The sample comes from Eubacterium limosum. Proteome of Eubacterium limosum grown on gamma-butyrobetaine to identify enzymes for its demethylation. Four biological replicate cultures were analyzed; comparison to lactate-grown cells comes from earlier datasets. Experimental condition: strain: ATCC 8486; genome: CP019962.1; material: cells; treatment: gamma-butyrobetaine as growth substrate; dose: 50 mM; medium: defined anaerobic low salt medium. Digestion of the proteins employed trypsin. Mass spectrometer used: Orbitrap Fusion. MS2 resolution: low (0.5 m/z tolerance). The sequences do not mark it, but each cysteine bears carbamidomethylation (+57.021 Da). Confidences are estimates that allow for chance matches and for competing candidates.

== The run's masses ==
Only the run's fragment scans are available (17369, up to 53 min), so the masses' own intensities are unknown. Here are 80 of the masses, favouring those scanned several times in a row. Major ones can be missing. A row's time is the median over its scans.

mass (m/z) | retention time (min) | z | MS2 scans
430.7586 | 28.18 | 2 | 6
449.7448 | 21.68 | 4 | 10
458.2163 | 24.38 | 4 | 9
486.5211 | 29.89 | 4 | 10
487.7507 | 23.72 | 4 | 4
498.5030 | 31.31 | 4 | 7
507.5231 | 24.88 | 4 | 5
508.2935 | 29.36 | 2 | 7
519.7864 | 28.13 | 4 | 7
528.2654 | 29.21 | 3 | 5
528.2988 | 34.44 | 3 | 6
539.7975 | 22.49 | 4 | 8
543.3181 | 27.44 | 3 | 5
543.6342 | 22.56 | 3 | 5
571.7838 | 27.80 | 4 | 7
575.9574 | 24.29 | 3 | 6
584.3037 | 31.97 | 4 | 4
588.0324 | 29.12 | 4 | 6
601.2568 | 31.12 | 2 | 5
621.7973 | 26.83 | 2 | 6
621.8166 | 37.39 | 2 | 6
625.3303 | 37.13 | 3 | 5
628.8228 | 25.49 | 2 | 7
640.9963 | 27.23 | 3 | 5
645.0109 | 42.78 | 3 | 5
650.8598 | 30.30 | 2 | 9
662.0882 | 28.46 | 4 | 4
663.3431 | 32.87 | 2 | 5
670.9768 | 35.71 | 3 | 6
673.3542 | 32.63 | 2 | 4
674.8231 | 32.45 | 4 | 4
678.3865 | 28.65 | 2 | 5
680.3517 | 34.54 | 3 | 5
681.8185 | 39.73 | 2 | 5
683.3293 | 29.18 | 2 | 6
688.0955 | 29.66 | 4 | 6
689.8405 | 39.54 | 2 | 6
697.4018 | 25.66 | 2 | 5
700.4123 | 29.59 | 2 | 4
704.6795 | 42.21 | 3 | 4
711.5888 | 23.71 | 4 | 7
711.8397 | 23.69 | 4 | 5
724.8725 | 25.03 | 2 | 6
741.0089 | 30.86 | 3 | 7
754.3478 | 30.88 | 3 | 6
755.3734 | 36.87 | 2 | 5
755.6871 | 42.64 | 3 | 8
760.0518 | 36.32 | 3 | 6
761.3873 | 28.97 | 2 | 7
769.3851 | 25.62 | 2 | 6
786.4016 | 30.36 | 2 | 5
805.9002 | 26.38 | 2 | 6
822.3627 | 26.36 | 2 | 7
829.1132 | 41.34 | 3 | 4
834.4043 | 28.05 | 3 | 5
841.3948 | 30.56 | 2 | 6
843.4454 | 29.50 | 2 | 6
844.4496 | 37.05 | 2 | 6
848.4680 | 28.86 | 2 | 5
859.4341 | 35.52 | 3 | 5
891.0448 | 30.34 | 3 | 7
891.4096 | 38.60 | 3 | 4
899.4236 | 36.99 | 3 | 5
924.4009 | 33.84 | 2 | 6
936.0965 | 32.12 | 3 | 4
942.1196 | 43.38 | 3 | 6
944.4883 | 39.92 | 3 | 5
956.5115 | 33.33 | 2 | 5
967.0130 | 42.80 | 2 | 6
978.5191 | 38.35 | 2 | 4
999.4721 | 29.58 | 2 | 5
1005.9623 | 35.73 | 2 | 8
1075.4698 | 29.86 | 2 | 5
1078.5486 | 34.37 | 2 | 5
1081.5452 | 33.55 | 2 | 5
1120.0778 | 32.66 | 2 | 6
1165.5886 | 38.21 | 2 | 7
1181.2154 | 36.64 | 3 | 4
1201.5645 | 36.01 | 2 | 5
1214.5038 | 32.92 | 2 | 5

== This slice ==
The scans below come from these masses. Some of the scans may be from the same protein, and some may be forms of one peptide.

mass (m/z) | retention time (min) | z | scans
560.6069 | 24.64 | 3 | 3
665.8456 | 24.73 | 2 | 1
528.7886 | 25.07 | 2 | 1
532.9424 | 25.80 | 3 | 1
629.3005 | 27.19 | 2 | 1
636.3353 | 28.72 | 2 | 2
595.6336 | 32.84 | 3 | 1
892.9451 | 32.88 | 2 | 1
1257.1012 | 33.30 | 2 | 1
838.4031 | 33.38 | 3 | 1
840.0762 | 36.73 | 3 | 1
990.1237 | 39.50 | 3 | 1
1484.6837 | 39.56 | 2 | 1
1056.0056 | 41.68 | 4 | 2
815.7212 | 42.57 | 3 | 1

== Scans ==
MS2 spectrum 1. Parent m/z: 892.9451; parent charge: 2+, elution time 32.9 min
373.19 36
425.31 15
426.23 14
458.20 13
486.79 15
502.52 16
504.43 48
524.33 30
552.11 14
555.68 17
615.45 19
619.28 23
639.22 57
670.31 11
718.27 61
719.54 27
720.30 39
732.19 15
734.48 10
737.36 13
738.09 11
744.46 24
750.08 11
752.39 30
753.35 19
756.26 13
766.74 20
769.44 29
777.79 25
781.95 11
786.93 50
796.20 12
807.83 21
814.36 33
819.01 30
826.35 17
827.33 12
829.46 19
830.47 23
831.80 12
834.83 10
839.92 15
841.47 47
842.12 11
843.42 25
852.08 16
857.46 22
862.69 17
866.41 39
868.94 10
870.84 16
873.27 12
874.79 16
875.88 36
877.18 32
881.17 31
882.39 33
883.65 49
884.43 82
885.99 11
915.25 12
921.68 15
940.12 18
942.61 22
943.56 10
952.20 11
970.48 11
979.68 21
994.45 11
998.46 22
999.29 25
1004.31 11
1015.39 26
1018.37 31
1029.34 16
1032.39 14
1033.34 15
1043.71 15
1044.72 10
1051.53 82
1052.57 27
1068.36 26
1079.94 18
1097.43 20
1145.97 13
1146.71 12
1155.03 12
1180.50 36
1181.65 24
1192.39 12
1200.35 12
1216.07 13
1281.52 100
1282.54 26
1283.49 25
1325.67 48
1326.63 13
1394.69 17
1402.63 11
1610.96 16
Fragment assignments: y3 +IHR at 425.31; y4 +V at 524.33; y5 +D at 639.22; y6 +L at 752.39; y8 +EI at 994.45; y9 +G at 1051.53; y10 +E at 1180.50; y11 +T at 1281.52; y12 +I at 1394.69; b9 at 1033.34; b3-H2O at 373.19; b9-H2O at 1015.39; precursor-H2O^2+ at 883.65; y6 isotope at 753.35; y9 isotope at 1052.57; y10 isotope at 1181.65; y11 isotope at 1282.54
Interpretation: CETITEGEILDVIHR
Certainty: very strong, 99%

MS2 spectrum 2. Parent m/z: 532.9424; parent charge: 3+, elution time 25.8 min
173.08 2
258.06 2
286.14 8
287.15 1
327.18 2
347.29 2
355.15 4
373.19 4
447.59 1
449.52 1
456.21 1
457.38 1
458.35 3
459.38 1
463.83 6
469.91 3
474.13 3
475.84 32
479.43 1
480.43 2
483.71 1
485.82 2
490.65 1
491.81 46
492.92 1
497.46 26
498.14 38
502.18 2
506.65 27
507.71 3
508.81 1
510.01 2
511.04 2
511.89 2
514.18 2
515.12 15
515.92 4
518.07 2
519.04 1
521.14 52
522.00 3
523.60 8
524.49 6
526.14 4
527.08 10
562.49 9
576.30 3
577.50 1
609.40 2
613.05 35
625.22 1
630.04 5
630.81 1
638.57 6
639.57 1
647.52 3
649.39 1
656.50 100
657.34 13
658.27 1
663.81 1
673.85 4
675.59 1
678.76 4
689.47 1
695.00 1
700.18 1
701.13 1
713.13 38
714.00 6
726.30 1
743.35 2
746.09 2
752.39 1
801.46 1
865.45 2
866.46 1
Fragment assignments: y8^2+ at 511.89; y9^2+ +T at 562.49; y10^2+ +T at 613.05; y11^2+ +S at 656.50; y12^2+ +I at 713.13; y12^3+ at 475.84; b2 +GD at 173.08; b3 +I at 286.14; b4 +S at 373.19; b5 +T at 474.13; b4-H2O at 355.15; precursor-H2O^3+ at 527.08
Interpretation: GDISTTQDKLDYIK
Certainty: very strong, 99%

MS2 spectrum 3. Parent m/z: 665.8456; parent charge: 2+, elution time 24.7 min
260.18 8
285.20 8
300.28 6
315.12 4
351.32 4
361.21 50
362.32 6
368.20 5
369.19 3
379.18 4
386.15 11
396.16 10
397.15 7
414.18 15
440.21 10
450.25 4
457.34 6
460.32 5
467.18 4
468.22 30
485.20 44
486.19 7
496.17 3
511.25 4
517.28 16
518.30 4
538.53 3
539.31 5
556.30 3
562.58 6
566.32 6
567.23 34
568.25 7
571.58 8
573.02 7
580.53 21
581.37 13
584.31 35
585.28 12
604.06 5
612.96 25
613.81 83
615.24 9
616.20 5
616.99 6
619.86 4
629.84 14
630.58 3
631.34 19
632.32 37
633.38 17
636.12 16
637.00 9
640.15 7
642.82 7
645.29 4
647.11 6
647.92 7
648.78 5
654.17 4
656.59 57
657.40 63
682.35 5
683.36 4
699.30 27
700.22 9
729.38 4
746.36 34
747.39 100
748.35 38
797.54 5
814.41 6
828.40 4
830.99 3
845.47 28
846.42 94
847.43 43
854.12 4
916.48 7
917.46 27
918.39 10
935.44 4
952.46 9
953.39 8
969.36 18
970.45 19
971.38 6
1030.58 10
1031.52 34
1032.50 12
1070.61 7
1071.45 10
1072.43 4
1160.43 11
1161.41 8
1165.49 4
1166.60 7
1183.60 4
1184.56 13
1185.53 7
Fragment assignments: y2 +LK at 260.18; y3 +T at 361.21; y4 +V at 460.32; y5 +G at 517.28; y6 +N[Deamidated] at 632.32; y7 +D at 747.39; y8 +V at 846.42; y9 +A at 917.46; y10 +N at 1031.52; y11 +E at 1160.43; b4 at 414.18; b5 +A at 485.20; b6 +V at 584.31; b7 +D at 699.30; b8 +N[Deamidated] at 814.41; b10 +GV at 970.45; b11 +T at 1071.45; b12 +L at 1184.56; y7-H2O at 729.38; y8-H2O at 828.40; b4-H2O at 396.16; b5-H2O at 467.18; b5-NH3 at 468.22; b6-H2O at 566.32; b6-NH3 at 567.23; b7-NH3 at 682.35; b10-H2O at 952.46; b12-H2O at 1166.60; a4 at 386.15; a6 at 556.30; precursor-H2O^2+ at 656.59; y3 isotope at 362.32; b5 isotope at 486.19; y5 isotope at 518.30; b6-NH3 isotope at 568.25; b6 isotope at 585.28; y6 isotope at 633.38; b7 isotope at 700.22; y7 isotope at 748.35; y8 isotope at 847.43; y9 isotope at 918.39; b10 isotope at 971.38; y10 isotope at 1032.50; b11 isotope at 1072.43; y11 isotope at 1161.41; b12 isotope at 1185.53
Interpretation: VAENAVDN[Deamidated]GVTLK
Certainty: strong, 95%

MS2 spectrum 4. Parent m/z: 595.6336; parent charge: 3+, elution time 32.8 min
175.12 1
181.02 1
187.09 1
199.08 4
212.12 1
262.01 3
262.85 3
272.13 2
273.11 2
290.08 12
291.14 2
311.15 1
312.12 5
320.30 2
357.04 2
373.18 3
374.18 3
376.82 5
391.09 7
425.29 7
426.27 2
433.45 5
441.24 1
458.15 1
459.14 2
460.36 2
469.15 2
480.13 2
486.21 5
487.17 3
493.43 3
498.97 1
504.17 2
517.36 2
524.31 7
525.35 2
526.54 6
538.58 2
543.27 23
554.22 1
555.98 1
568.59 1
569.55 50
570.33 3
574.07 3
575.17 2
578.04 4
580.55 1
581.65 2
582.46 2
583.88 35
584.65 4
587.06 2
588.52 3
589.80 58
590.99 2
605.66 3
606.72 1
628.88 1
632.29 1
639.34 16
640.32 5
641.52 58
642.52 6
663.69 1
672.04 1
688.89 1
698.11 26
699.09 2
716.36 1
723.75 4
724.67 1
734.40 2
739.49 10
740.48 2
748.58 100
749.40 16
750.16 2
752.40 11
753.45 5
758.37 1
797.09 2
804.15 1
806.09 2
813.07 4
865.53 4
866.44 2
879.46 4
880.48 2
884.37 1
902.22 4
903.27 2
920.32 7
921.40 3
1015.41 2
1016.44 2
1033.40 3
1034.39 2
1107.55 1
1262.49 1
The same neutral mass as scan 1, in a different charge state and at about the same time. Recurring here: scan 1's b9, y3, y4, y5 and y6.
Fragment assignments: y2 +HR at 312.12; y3 +I at 425.29; y4 +V at 524.31; y5 +D at 639.34; y5^2+ at 320.30; y6 +L at 752.40; y6^2+ at 376.82; y7 +I at 865.53; y7^2+ at 433.45; y11^2+ at 641.52; y12^2+ +I at 698.11; y13^2+ +T at 748.58; y14^2+ +E at 813.07; b2 +CE at 290.08; b3 +T at 391.09; b8 at 920.32; b9 +I at 1033.40; y13-H2O^2+ at 739.49; b2-H2O at 272.13; b3-H2O at 373.18; b4-H2O at 486.21; b9-H2O at 1015.41; a2 at 262.01; precursor-H2O^3+ at 589.80; y3 isotope at 426.27; y4 isotope at 525.35; y5 isotope at 640.32; y6 isotope at 753.45; y7 isotope at 866.44; b8 isotope at 921.40; b9-H2O isotope at 1016.44; b9 isotope at 1034.39
Interpretation: CETITEGEILDVIHR
Certainty: very strong, 99%

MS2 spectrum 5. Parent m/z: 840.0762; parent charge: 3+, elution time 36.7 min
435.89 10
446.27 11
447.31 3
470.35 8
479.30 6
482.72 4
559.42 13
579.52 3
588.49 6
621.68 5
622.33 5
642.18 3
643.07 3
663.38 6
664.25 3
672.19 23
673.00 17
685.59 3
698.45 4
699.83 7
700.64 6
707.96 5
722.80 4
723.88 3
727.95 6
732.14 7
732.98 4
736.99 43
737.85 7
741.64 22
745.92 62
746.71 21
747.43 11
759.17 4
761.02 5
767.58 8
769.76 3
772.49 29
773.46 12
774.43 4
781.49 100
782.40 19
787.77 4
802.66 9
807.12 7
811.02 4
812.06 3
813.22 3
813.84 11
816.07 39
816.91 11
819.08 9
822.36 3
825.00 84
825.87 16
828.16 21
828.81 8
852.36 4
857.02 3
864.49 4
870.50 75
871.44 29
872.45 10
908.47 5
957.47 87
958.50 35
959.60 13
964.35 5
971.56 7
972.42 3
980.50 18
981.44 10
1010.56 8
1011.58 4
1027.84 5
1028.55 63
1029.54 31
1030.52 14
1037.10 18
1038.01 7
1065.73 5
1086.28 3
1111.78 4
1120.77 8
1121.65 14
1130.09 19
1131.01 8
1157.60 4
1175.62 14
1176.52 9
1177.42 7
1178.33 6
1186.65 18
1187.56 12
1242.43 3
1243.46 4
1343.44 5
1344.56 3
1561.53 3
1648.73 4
Fragment assignments: y4 at 446.27; y5 +I at 559.42; y7 +TI at 773.46; y8 +P at 870.50; y8^2+ at 435.89; y9 +S at 957.47; y9^2+ at 479.30; y10 +A at 1028.55; y11 +F at 1175.62; y11^2+ at 588.49; y20^2+ at 1120.77; y20^3+ at 747.43; b10 at 1242.43; b10^2+ at 621.68; b11 +T at 1343.44; b11^2+ at 672.19; b12^2+ +F at 745.92; b13 +A at 1561.53; b13^2+ at 781.49; b14 +S at 1648.73; b14^2+ at 825.00; b18^2+ at 1037.10; b20^2+ +GE at 1130.09; b21^2+ +I at 1186.65; y10-H2O at 1010.56; y11-H2O at 1157.60; b12-H2O^2+ at 736.99; b13-H2O^2+ at 772.49; b14-H2O^2+ at 816.07; b17^2+ or b8 at 980.50; y4 isotope at 447.31; y7 isotope at 774.43; y8 isotope at 871.44; y9 isotope at 958.50; y10 isotope at 1029.54; y11 isotope at 1176.52; b11 isotope at 1344.56
Interpretation: YDPDRGFEFDTFASPTIIGEIK
Certainty: very strong, 99%

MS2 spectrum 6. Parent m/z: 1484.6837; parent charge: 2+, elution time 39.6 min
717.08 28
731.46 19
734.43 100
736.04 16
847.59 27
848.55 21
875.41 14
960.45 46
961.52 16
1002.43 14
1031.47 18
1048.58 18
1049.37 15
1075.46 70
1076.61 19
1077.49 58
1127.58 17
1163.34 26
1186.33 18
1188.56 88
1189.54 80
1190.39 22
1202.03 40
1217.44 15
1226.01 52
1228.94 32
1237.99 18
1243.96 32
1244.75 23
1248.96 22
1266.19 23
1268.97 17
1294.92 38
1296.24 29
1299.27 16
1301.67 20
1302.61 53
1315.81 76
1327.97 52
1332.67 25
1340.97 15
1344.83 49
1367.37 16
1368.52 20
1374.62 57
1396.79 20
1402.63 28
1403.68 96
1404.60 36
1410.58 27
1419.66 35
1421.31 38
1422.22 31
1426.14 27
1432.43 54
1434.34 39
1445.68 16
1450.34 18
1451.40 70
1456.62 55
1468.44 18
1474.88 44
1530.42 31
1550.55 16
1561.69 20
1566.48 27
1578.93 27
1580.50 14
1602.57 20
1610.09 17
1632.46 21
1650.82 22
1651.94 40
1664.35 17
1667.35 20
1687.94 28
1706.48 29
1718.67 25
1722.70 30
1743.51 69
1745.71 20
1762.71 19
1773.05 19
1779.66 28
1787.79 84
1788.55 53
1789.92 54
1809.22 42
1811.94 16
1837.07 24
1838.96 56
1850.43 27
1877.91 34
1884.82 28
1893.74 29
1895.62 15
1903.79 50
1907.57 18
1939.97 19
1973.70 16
Fragment assignments: y6 at 734.43; y8 +LI at 960.45; y9 +D at 1075.46; y10 +L at 1188.56; y11 +L at 1301.67; y12 +T at 1402.63; y16 at 1787.79; y22^2+ at 1226.01; b18 at 1893.74; y17-H2O at 1884.82; b17-H2O at 1762.71; y8 isotope at 961.52; y9 isotope at 1076.61; y10 isotope at 1189.54
Interpretation: SLSTEFESNADGQEATLLDLIGEEDER
Certainty: strong, 90%

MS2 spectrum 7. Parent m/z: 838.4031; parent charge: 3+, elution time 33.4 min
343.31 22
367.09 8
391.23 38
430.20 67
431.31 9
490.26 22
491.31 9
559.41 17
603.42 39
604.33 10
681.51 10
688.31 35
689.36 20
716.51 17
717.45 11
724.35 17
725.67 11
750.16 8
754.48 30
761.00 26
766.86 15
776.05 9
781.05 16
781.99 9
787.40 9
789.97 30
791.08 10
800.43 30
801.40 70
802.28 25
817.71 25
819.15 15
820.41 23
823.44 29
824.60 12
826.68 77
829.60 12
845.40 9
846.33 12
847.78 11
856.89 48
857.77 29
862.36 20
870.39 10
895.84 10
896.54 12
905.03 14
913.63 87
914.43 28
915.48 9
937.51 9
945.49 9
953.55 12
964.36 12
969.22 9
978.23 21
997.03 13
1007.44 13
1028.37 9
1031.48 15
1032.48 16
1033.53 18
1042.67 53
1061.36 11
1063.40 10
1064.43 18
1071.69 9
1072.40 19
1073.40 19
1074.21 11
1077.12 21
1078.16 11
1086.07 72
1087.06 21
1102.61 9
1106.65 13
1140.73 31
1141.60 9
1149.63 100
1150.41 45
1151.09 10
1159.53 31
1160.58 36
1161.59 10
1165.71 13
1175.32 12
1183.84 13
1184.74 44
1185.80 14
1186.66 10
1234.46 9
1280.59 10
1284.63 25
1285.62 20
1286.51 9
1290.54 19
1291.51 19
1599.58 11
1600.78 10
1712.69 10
Fragment assignments: y3 +PVK at 343.31; y4 +S at 430.20; y5 +E at 559.41; y6 +E at 688.31; y7 +I at 801.40; y9 +FI at 1061.36; y13^2+ at 725.67; y14^2+ +T at 776.05; y15^2+ +T at 826.68; y21^2+ at 1149.63; b8 at 862.36; b10 +TT at 1064.43; b12 +TD at 1280.59; b15 +GDF at 1599.58; b15^2+ at 800.43; b16 +I at 1712.69; b16^2+ at 856.89; b17^2+ +I at 913.63; b18^2+ +E at 978.23; b19^2+ +E at 1042.67; b20^2+ +S at 1086.07; y8-H2O at 896.54; y10-NH3 at 1159.53; y21-H2O^2+ at 1140.73; b8-NH3 at 845.40; b19-H2O^2+ at 1033.53; b20-H2O^2+ at 1077.12; y4 isotope at 431.31; y6 isotope at 689.36; y7 isotope at 802.28; b15 isotope at 1600.78
Interpretation: NTPVADTYTTTDGDFIIEESPVK
Certainty: very strong, 99%

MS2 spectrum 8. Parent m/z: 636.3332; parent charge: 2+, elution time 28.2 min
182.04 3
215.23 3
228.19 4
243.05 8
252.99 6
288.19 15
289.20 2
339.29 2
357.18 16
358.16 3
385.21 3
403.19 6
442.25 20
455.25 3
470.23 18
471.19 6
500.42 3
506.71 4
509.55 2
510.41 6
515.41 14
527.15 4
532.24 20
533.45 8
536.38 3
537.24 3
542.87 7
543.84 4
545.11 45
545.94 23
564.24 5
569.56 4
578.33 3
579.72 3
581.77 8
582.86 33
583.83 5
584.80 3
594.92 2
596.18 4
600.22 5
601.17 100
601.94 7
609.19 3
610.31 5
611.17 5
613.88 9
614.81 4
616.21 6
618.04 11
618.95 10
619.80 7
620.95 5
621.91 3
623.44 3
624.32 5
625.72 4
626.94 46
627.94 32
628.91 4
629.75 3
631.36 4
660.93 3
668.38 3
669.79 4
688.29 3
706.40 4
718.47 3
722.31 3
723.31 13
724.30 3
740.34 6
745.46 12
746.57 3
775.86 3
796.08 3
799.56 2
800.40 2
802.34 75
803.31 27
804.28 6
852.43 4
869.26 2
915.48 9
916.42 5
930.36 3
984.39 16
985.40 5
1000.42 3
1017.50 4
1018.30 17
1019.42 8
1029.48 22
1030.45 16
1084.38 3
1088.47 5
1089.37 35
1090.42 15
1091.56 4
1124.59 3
Fragment assignments: y2 +LR at 288.19; y3 +D at 403.19; y4 +E at 532.24; y5 +V at 631.36; y6 +N at 745.46; y7 +G at 802.34; y8 +I at 915.48; y9 +N at 1029.48; y9^2+ at 515.41; b2 +IE at 243.05; b3 +N at 357.18; b4 +I at 470.23; b7 +GNV at 740.34; b9 +ED at 984.39; y3-H2O at 385.21; b6-NH3 at 624.32; b7-H2O at 722.31; b7-NH3 at 723.31; b8-NH3 at 852.43; a4 at 442.25; precursor-H2O^2+ at 626.94; b3 isotope at 358.16; b4 isotope at 471.19; b7-NH3 isotope at 724.30; y6 isotope at 746.57; y7 isotope at 803.31; y8 isotope at 916.42; b9 isotope at 985.40; y9 isotope at 1030.45
Interpretation: IENIGNVEDLR
Certainty: very strong, 99%

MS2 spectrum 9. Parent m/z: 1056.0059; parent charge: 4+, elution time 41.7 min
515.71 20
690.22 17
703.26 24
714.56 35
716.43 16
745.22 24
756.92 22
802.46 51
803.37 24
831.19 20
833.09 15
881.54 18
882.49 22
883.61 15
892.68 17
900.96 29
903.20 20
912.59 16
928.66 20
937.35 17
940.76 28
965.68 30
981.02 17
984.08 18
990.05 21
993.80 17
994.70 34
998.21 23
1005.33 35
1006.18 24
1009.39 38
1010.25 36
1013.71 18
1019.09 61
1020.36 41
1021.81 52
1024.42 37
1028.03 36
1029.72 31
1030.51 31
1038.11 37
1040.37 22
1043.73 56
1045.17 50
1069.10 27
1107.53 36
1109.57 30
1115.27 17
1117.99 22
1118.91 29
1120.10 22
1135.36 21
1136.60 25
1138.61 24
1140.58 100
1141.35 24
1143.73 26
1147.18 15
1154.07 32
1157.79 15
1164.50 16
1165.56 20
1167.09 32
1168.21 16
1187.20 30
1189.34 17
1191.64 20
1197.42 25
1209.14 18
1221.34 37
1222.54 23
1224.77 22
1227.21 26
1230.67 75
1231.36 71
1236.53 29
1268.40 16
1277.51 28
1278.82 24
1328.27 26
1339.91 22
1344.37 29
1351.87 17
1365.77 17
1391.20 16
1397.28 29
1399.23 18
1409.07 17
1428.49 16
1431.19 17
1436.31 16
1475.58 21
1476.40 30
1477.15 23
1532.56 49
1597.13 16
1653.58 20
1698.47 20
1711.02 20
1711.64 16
Against scan 8, this peptide measures about 2949.34 Da heavier. Recurring here: scan 8's y6, y7 and y9.
Fragment assignments: y6 at 745.22; y7 +G at 802.46; y9 +NI at 1029.72; y12^2+ +RIE at 714.56; y15^2+ +EDE at 900.96; y16^2+ +E at 965.68; y19^2+ +LIG at 1107.53; y21^2+ +LD at 1221.34; y22^2+ +L at 1277.51; y23^2+ +T at 1328.27; y25^2+ +EA at 1428.49; b8 at 881.54; b19^2+ at 1005.33; b21^2+ +LI at 1117.99; b27^2+ at 1475.58; b28^2+ +I at 1532.56; b29^2+ +E at 1597.13; y20^2+ or b11-NH3 at 1164.50; y7 isotope at 803.37
Interpretation: SLSTEFESNADGQEATLLDLIGEEDERIENIGNVEDLR
Certainty: very strong, 99%

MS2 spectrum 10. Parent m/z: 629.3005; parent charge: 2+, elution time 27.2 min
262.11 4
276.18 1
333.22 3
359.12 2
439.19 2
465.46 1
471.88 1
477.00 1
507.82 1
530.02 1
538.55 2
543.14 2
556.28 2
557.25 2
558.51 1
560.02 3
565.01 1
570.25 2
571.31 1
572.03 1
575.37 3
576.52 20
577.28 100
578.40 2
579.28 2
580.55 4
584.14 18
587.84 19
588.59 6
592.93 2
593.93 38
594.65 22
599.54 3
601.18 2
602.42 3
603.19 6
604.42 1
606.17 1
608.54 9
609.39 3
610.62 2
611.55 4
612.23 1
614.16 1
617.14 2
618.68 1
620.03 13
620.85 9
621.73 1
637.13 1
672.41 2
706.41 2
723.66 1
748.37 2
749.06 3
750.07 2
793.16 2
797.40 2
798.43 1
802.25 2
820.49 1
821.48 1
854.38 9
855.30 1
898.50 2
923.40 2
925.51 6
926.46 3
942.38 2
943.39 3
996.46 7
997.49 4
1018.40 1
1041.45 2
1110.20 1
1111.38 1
Fragment assignments: y4 at 570.25; y6 +NI at 797.40; y7 +G at 854.38; y8 +A at 925.51; y9 +A at 996.46; b2 +FN at 262.11; b3 +A at 333.22; b6 +AGN at 575.37; precursor-H2O^2+ at 620.03; y4 isotope at 571.31; y6 isotope at 798.43; y7 isotope at 855.30; y8 isotope at 926.46; y9 isotope at 997.49
Interpretation: FNAAGNIMYEK
Certainty: strong, 90%

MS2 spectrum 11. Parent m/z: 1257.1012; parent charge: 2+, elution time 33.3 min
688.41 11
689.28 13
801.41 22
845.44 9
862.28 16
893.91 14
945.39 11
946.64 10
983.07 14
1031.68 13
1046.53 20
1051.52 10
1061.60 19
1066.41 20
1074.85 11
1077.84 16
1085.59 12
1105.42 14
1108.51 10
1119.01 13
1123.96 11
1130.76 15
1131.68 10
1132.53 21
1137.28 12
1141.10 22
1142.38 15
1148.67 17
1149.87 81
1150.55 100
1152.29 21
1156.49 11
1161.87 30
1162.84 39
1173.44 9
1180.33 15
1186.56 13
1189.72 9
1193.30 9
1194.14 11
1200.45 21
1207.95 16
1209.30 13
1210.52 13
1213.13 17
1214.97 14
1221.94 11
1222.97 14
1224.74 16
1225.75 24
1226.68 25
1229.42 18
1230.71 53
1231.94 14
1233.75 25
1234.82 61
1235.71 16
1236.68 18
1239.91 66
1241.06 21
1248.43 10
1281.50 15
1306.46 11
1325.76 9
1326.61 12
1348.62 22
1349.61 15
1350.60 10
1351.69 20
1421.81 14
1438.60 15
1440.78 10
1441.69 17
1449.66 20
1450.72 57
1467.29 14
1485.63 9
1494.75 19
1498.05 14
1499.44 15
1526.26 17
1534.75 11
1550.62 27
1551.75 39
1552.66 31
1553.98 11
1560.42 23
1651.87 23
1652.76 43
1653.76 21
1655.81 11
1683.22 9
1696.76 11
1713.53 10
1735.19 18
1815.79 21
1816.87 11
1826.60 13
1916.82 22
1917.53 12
Same neutral mass as scan 7, at another charge and at about the same time. Recurring here: scan 7's b8, y6, y7, y9 and y21^2+.
Fragment assignments: y6 at 688.41; y7 +I at 801.41; y9 +FI at 1061.60; y11 +GD at 1233.75; y12 +D at 1348.62; y13 +T at 1449.66; y14 +T at 1550.62; y15 +T at 1651.87; y19^2+ at 1051.52; y21^2+ +PV at 1149.87; b8 at 862.28; b8-NH3 at 845.44; b9-H2O at 945.39; b10-H2O at 1046.53; y12 isotope at 1349.61
Interpretation: NTPVADTYTTTDGDFIIEESPVK
Certainty: very strong, 99%

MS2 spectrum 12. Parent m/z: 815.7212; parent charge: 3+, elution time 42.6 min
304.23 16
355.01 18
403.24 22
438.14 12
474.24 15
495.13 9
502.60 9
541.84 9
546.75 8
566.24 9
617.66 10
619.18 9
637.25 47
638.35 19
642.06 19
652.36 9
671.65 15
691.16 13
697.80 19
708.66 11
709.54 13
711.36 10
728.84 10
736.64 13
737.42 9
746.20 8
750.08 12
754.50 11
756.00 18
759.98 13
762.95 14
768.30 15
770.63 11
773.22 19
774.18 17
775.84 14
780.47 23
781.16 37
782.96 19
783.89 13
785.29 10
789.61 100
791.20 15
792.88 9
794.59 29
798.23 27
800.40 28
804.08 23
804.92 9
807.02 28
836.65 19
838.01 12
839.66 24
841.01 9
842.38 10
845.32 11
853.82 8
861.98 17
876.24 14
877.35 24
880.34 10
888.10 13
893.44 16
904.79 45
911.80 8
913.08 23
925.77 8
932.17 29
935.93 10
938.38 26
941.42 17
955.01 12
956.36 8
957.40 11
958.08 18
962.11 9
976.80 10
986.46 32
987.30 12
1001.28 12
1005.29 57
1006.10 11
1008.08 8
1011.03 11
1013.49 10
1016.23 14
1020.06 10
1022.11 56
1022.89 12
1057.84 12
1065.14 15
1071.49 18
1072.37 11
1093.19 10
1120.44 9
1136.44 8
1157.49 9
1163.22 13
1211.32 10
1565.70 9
Fragment assignments: y2 +ER at 304.23; y3 +V at 403.24; y4 +A at 474.24; y5 +Y at 637.25; y6 +M at 768.30; y8 +GL at 938.38; y15^2+ at 893.44; y18^2+ +VED at 1065.14; b7 at 773.22; b11^2+ at 617.66; b12^2+ +C at 697.80; b13^2+ +L at 754.50; b14^2+ +G at 782.96; b15^2+ +L at 839.66; b16^2+ +M at 904.79; b17^2+ +Y at 986.46; b18^2+ +A at 1022.11; b19^2+ +V at 1071.49; y11^2+ or b6-H2O at 642.06; y5 isotope at 638.35
Interpretation: SNDVEDIYQVACLGLMYAVER
Certainty: very strong, 99%

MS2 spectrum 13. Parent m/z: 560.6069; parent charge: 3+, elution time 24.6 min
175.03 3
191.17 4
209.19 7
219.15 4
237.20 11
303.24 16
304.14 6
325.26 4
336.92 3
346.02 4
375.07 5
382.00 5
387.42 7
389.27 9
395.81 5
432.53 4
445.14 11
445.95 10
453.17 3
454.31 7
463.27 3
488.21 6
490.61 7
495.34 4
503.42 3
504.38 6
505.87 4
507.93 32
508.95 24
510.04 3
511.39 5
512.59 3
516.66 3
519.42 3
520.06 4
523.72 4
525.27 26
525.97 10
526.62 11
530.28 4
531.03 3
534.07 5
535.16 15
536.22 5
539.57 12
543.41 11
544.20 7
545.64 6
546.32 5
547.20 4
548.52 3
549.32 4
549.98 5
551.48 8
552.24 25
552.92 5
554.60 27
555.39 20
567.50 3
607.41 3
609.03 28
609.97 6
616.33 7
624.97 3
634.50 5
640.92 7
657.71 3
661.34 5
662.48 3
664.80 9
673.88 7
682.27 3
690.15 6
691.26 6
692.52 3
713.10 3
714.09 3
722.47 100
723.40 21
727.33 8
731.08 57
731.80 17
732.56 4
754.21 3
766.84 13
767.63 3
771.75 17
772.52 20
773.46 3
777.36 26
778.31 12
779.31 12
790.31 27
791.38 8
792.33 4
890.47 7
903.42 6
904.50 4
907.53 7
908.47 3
Fragment assignments: y1 +R at 175.03; y2 +K at 303.24; y6 at 777.36; y6^2+ at 389.27; y7 +L at 890.47; y11^2+ at 722.47; y12^2+ +V at 771.75; b2 +HV at 237.20; b5 +YFN at 661.34; b6 +E at 790.31; b7 +L at 903.42; precursor-H2O^3+ at 554.60; y6 isotope at 778.31; b6 isotope at 791.38; b7 isotope at 904.50
Interpretation: HVYFNELSEEEKR
Certainty: very strong, 99%

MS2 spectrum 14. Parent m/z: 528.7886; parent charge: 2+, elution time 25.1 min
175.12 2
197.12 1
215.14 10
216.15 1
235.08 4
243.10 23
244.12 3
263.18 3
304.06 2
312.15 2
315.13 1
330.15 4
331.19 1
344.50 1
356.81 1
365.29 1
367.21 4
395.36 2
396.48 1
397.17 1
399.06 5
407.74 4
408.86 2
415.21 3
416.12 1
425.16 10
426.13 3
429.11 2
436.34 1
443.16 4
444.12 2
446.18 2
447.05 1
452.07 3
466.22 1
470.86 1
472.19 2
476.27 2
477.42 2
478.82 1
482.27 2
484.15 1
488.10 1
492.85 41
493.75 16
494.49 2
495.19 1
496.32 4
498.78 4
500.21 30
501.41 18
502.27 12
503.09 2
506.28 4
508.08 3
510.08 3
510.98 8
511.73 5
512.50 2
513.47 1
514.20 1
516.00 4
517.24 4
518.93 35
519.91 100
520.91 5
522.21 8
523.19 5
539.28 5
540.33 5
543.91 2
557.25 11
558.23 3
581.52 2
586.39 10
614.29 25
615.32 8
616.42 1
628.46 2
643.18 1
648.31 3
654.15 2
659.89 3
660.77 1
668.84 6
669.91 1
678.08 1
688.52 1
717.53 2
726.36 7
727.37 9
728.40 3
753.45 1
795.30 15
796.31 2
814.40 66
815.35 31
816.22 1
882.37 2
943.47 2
Fragment assignments: y1 +R at 175.12; y4 +PVE at 500.21; y5 +N at 614.29; y6 +L at 727.37; y7 +S at 814.40; y7^2+ at 407.74; b2 +LE at 243.10; b3 +S at 330.15; b4 +L at 443.16; b5 +N at 557.25; b8 +PVE at 882.37; y4-H2O at 482.27; b4-H2O at 425.16; b5-H2O at 539.28; a2 at 215.14; a4 at 415.21; precursor-H2O^2+ at 519.91; b4-H2O isotope at 426.13; b4 isotope at 444.12; b5 isotope at 558.23; y5 isotope at 615.32; y6 isotope at 728.40; y7 isotope at 815.35
Interpretation: LESLNPVER
Certainty: very strong, 99%

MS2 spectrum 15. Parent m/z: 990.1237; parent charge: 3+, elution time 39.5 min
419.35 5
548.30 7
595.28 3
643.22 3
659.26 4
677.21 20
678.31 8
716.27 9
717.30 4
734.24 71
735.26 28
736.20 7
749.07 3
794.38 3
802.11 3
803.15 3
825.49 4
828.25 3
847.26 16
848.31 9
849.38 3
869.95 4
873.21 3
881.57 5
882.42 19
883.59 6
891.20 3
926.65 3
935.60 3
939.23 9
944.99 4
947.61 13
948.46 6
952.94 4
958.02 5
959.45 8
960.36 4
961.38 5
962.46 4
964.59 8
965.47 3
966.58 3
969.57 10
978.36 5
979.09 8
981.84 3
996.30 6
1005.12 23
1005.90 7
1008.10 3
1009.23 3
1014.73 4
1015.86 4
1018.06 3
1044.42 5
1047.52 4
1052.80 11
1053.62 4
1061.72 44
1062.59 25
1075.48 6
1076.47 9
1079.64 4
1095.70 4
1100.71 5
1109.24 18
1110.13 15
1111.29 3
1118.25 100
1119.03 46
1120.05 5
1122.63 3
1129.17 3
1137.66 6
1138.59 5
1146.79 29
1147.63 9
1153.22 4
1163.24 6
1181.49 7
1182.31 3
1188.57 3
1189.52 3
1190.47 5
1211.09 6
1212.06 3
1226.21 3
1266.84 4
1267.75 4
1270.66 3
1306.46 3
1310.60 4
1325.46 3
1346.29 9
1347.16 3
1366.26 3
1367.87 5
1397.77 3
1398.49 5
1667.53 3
Same neutral mass as scan 6, in a different charge state and at about the same time. Shared peaks include scan 6's y6, y9, y10 and y22^2+.
Fragment assignments: y4 at 548.30; y5 +E at 677.21; y6 +G at 734.24; y7 +I at 847.26; y9 +DL at 1075.48; y10 +L at 1188.57; y19^2+ at 1044.42; y22^2+ +FES at 1226.21; b7 at 794.38; b11 at 1181.49; b16 at 1667.53; b18^2+ +LL at 947.61; b19^2+ +D at 1005.12; b20^2+ +L at 1061.72; b21^2+ +I at 1118.25; b22^2+ +G at 1146.79; y5-H2O at 659.26; y6-H2O at 716.27; b21-H2O^2+ at 1109.24; y5 isotope at 678.31; y6 isotope at 735.26; y7 isotope at 848.31; b11 isotope at 1182.31
Interpretation: SLSTEFESNADGQEATLLDLIGEEDER
Certainty: very strong, 99%

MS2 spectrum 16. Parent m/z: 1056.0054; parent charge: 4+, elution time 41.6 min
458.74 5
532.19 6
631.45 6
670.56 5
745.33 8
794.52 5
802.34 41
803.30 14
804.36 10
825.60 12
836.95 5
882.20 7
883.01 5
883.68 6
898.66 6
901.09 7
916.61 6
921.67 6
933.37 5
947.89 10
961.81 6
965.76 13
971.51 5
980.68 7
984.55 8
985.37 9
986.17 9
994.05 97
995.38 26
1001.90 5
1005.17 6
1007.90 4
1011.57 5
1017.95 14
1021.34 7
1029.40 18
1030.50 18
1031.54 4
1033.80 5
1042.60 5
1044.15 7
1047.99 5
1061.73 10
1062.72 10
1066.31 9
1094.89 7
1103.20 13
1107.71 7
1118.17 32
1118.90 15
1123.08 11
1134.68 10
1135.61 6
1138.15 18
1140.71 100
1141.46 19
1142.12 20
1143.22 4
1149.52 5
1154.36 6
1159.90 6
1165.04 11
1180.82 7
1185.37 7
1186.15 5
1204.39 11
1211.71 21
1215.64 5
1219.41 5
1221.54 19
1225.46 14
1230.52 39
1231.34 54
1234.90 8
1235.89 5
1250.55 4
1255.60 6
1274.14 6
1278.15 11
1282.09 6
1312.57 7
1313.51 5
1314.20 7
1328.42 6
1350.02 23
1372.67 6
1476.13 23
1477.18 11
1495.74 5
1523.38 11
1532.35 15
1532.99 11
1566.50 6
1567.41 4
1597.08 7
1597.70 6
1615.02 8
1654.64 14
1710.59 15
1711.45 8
Same precursor as scan 9 and at about the same time. Recurring here: that scan's b21^2+, b28^2+, y6, y7, y9, y16^2+ and y23^2+.
Fragment assignments: y4 at 532.19; y5 +V at 631.45; y6 +N at 745.33; y7 +G at 802.34; y9 +NI at 1029.40; y16^2+ at 965.76; y17^2+ +G at 994.05; y20^2+ +DLI at 1165.04; y23^2+ +TLL at 1328.42; b9 at 995.38; b10 +A at 1066.31; b14 at 1495.74; b15 +A at 1566.50; b20^2+ at 1061.73; b21^2+ +I at 1118.17; b27^2+ at 1476.13; b28^2+ +I at 1532.35; b31^2+ +ENI at 1710.59; b28-H2O^2+ at 1523.38; b12-NH3 or y21^2+ at 1221.54; y7 isotope at 803.30; b15 isotope at 1567.41
Interpretation: SLSTEFESNADGQEATLLDLIGEEDERIENIGNVEDLR
Certainty: very strong, 98%

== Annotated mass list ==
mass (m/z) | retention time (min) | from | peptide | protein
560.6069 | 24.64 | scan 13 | HVYFNELSEEEKR | FAD/NAD(P)-binding oxidoreductase (A0AAC9QVW7)
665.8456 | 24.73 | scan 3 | VAENAVDN[Deamidated]GVTLK | FAD/NAD(P)-binding oxidoreductase (A0AAC9QVW7)
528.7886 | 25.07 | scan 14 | LESLNPVER | RNA polymerase subunit sigma-70 (A0AAC9QV96)
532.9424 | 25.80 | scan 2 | GDISTTQDKLDYIK | FAD/NAD(P)-binding oxidoreductase (A0AAC9QVW7)
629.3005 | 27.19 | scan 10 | FNAAGNIMYEK | FAD/NAD(P)-binding oxidoreductase (A0AAC9QVW7)
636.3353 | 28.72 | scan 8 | IENIGNVEDLR | RNA polymerase subunit sigma-70 (A0AAC9QV96)
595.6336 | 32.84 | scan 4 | CETITEGEILDVIHR | FAD/NAD(P)-binding oxidoreductase (A0AAC9QVW7)
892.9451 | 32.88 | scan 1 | CETITEGEILDVIHR | FAD/NAD(P)-binding oxidoreductase (A0AAC9QVW7)
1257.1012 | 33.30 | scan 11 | NTPVADTYTTTDGDFIIEESPVK | FAD/NAD(P)-binding oxidoreductase (A0AAC9QVW7)
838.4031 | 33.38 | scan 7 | NTPVADTYTTTDGDFIIEESPVK | FAD/NAD(P)-binding oxidoreductase (A0AAC9QVW7)
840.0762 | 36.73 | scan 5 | YDPDRGFEFDTFASPTIIGEIK | RNA polymerase subunit sigma-70 (A0AAC9QV96)
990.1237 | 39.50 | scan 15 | SLSTEFESNADGQEATLLDLIGEEDER | RNA polymerase subunit sigma-70 (A0AAC9QV96)
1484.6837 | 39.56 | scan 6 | SLSTEFESNADGQEATLLDLIGEEDER | RNA polymerase subunit sigma-70 (A0AAC9QV96)
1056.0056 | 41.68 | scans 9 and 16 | SLSTEFESNADGQEATLLDLIGEEDERIENIGNVEDLR | RNA polymerase subunit sigma-70 (A0AAC9QV96)
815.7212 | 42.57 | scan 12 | SNDVEDIYQVACLGLMYAVER | RNA polymerase subunit sigma-70 (A0AAC9QV96)

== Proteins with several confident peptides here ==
- Scans 1, 2, 3, 4, 7, 10, 11 and 13: 6 peptides of FAD/NAD(P)-binding oxidoreductase (B2M23_13990, A0AAC9QVW7). These scans cover residues 63-73, 155-167, 273-286, 312-334, 386-398 and 414-428 of its 495 residues.
- Scans 5, 6, 8, 9, 12, 14, 15 and 16: 6 peptides of RNA polymerase subunit sigma-70 (B2M23_11790, A0AAC9QV96). These scans cover residues 50-92, 160-197 and 200-208 of its 250 residues.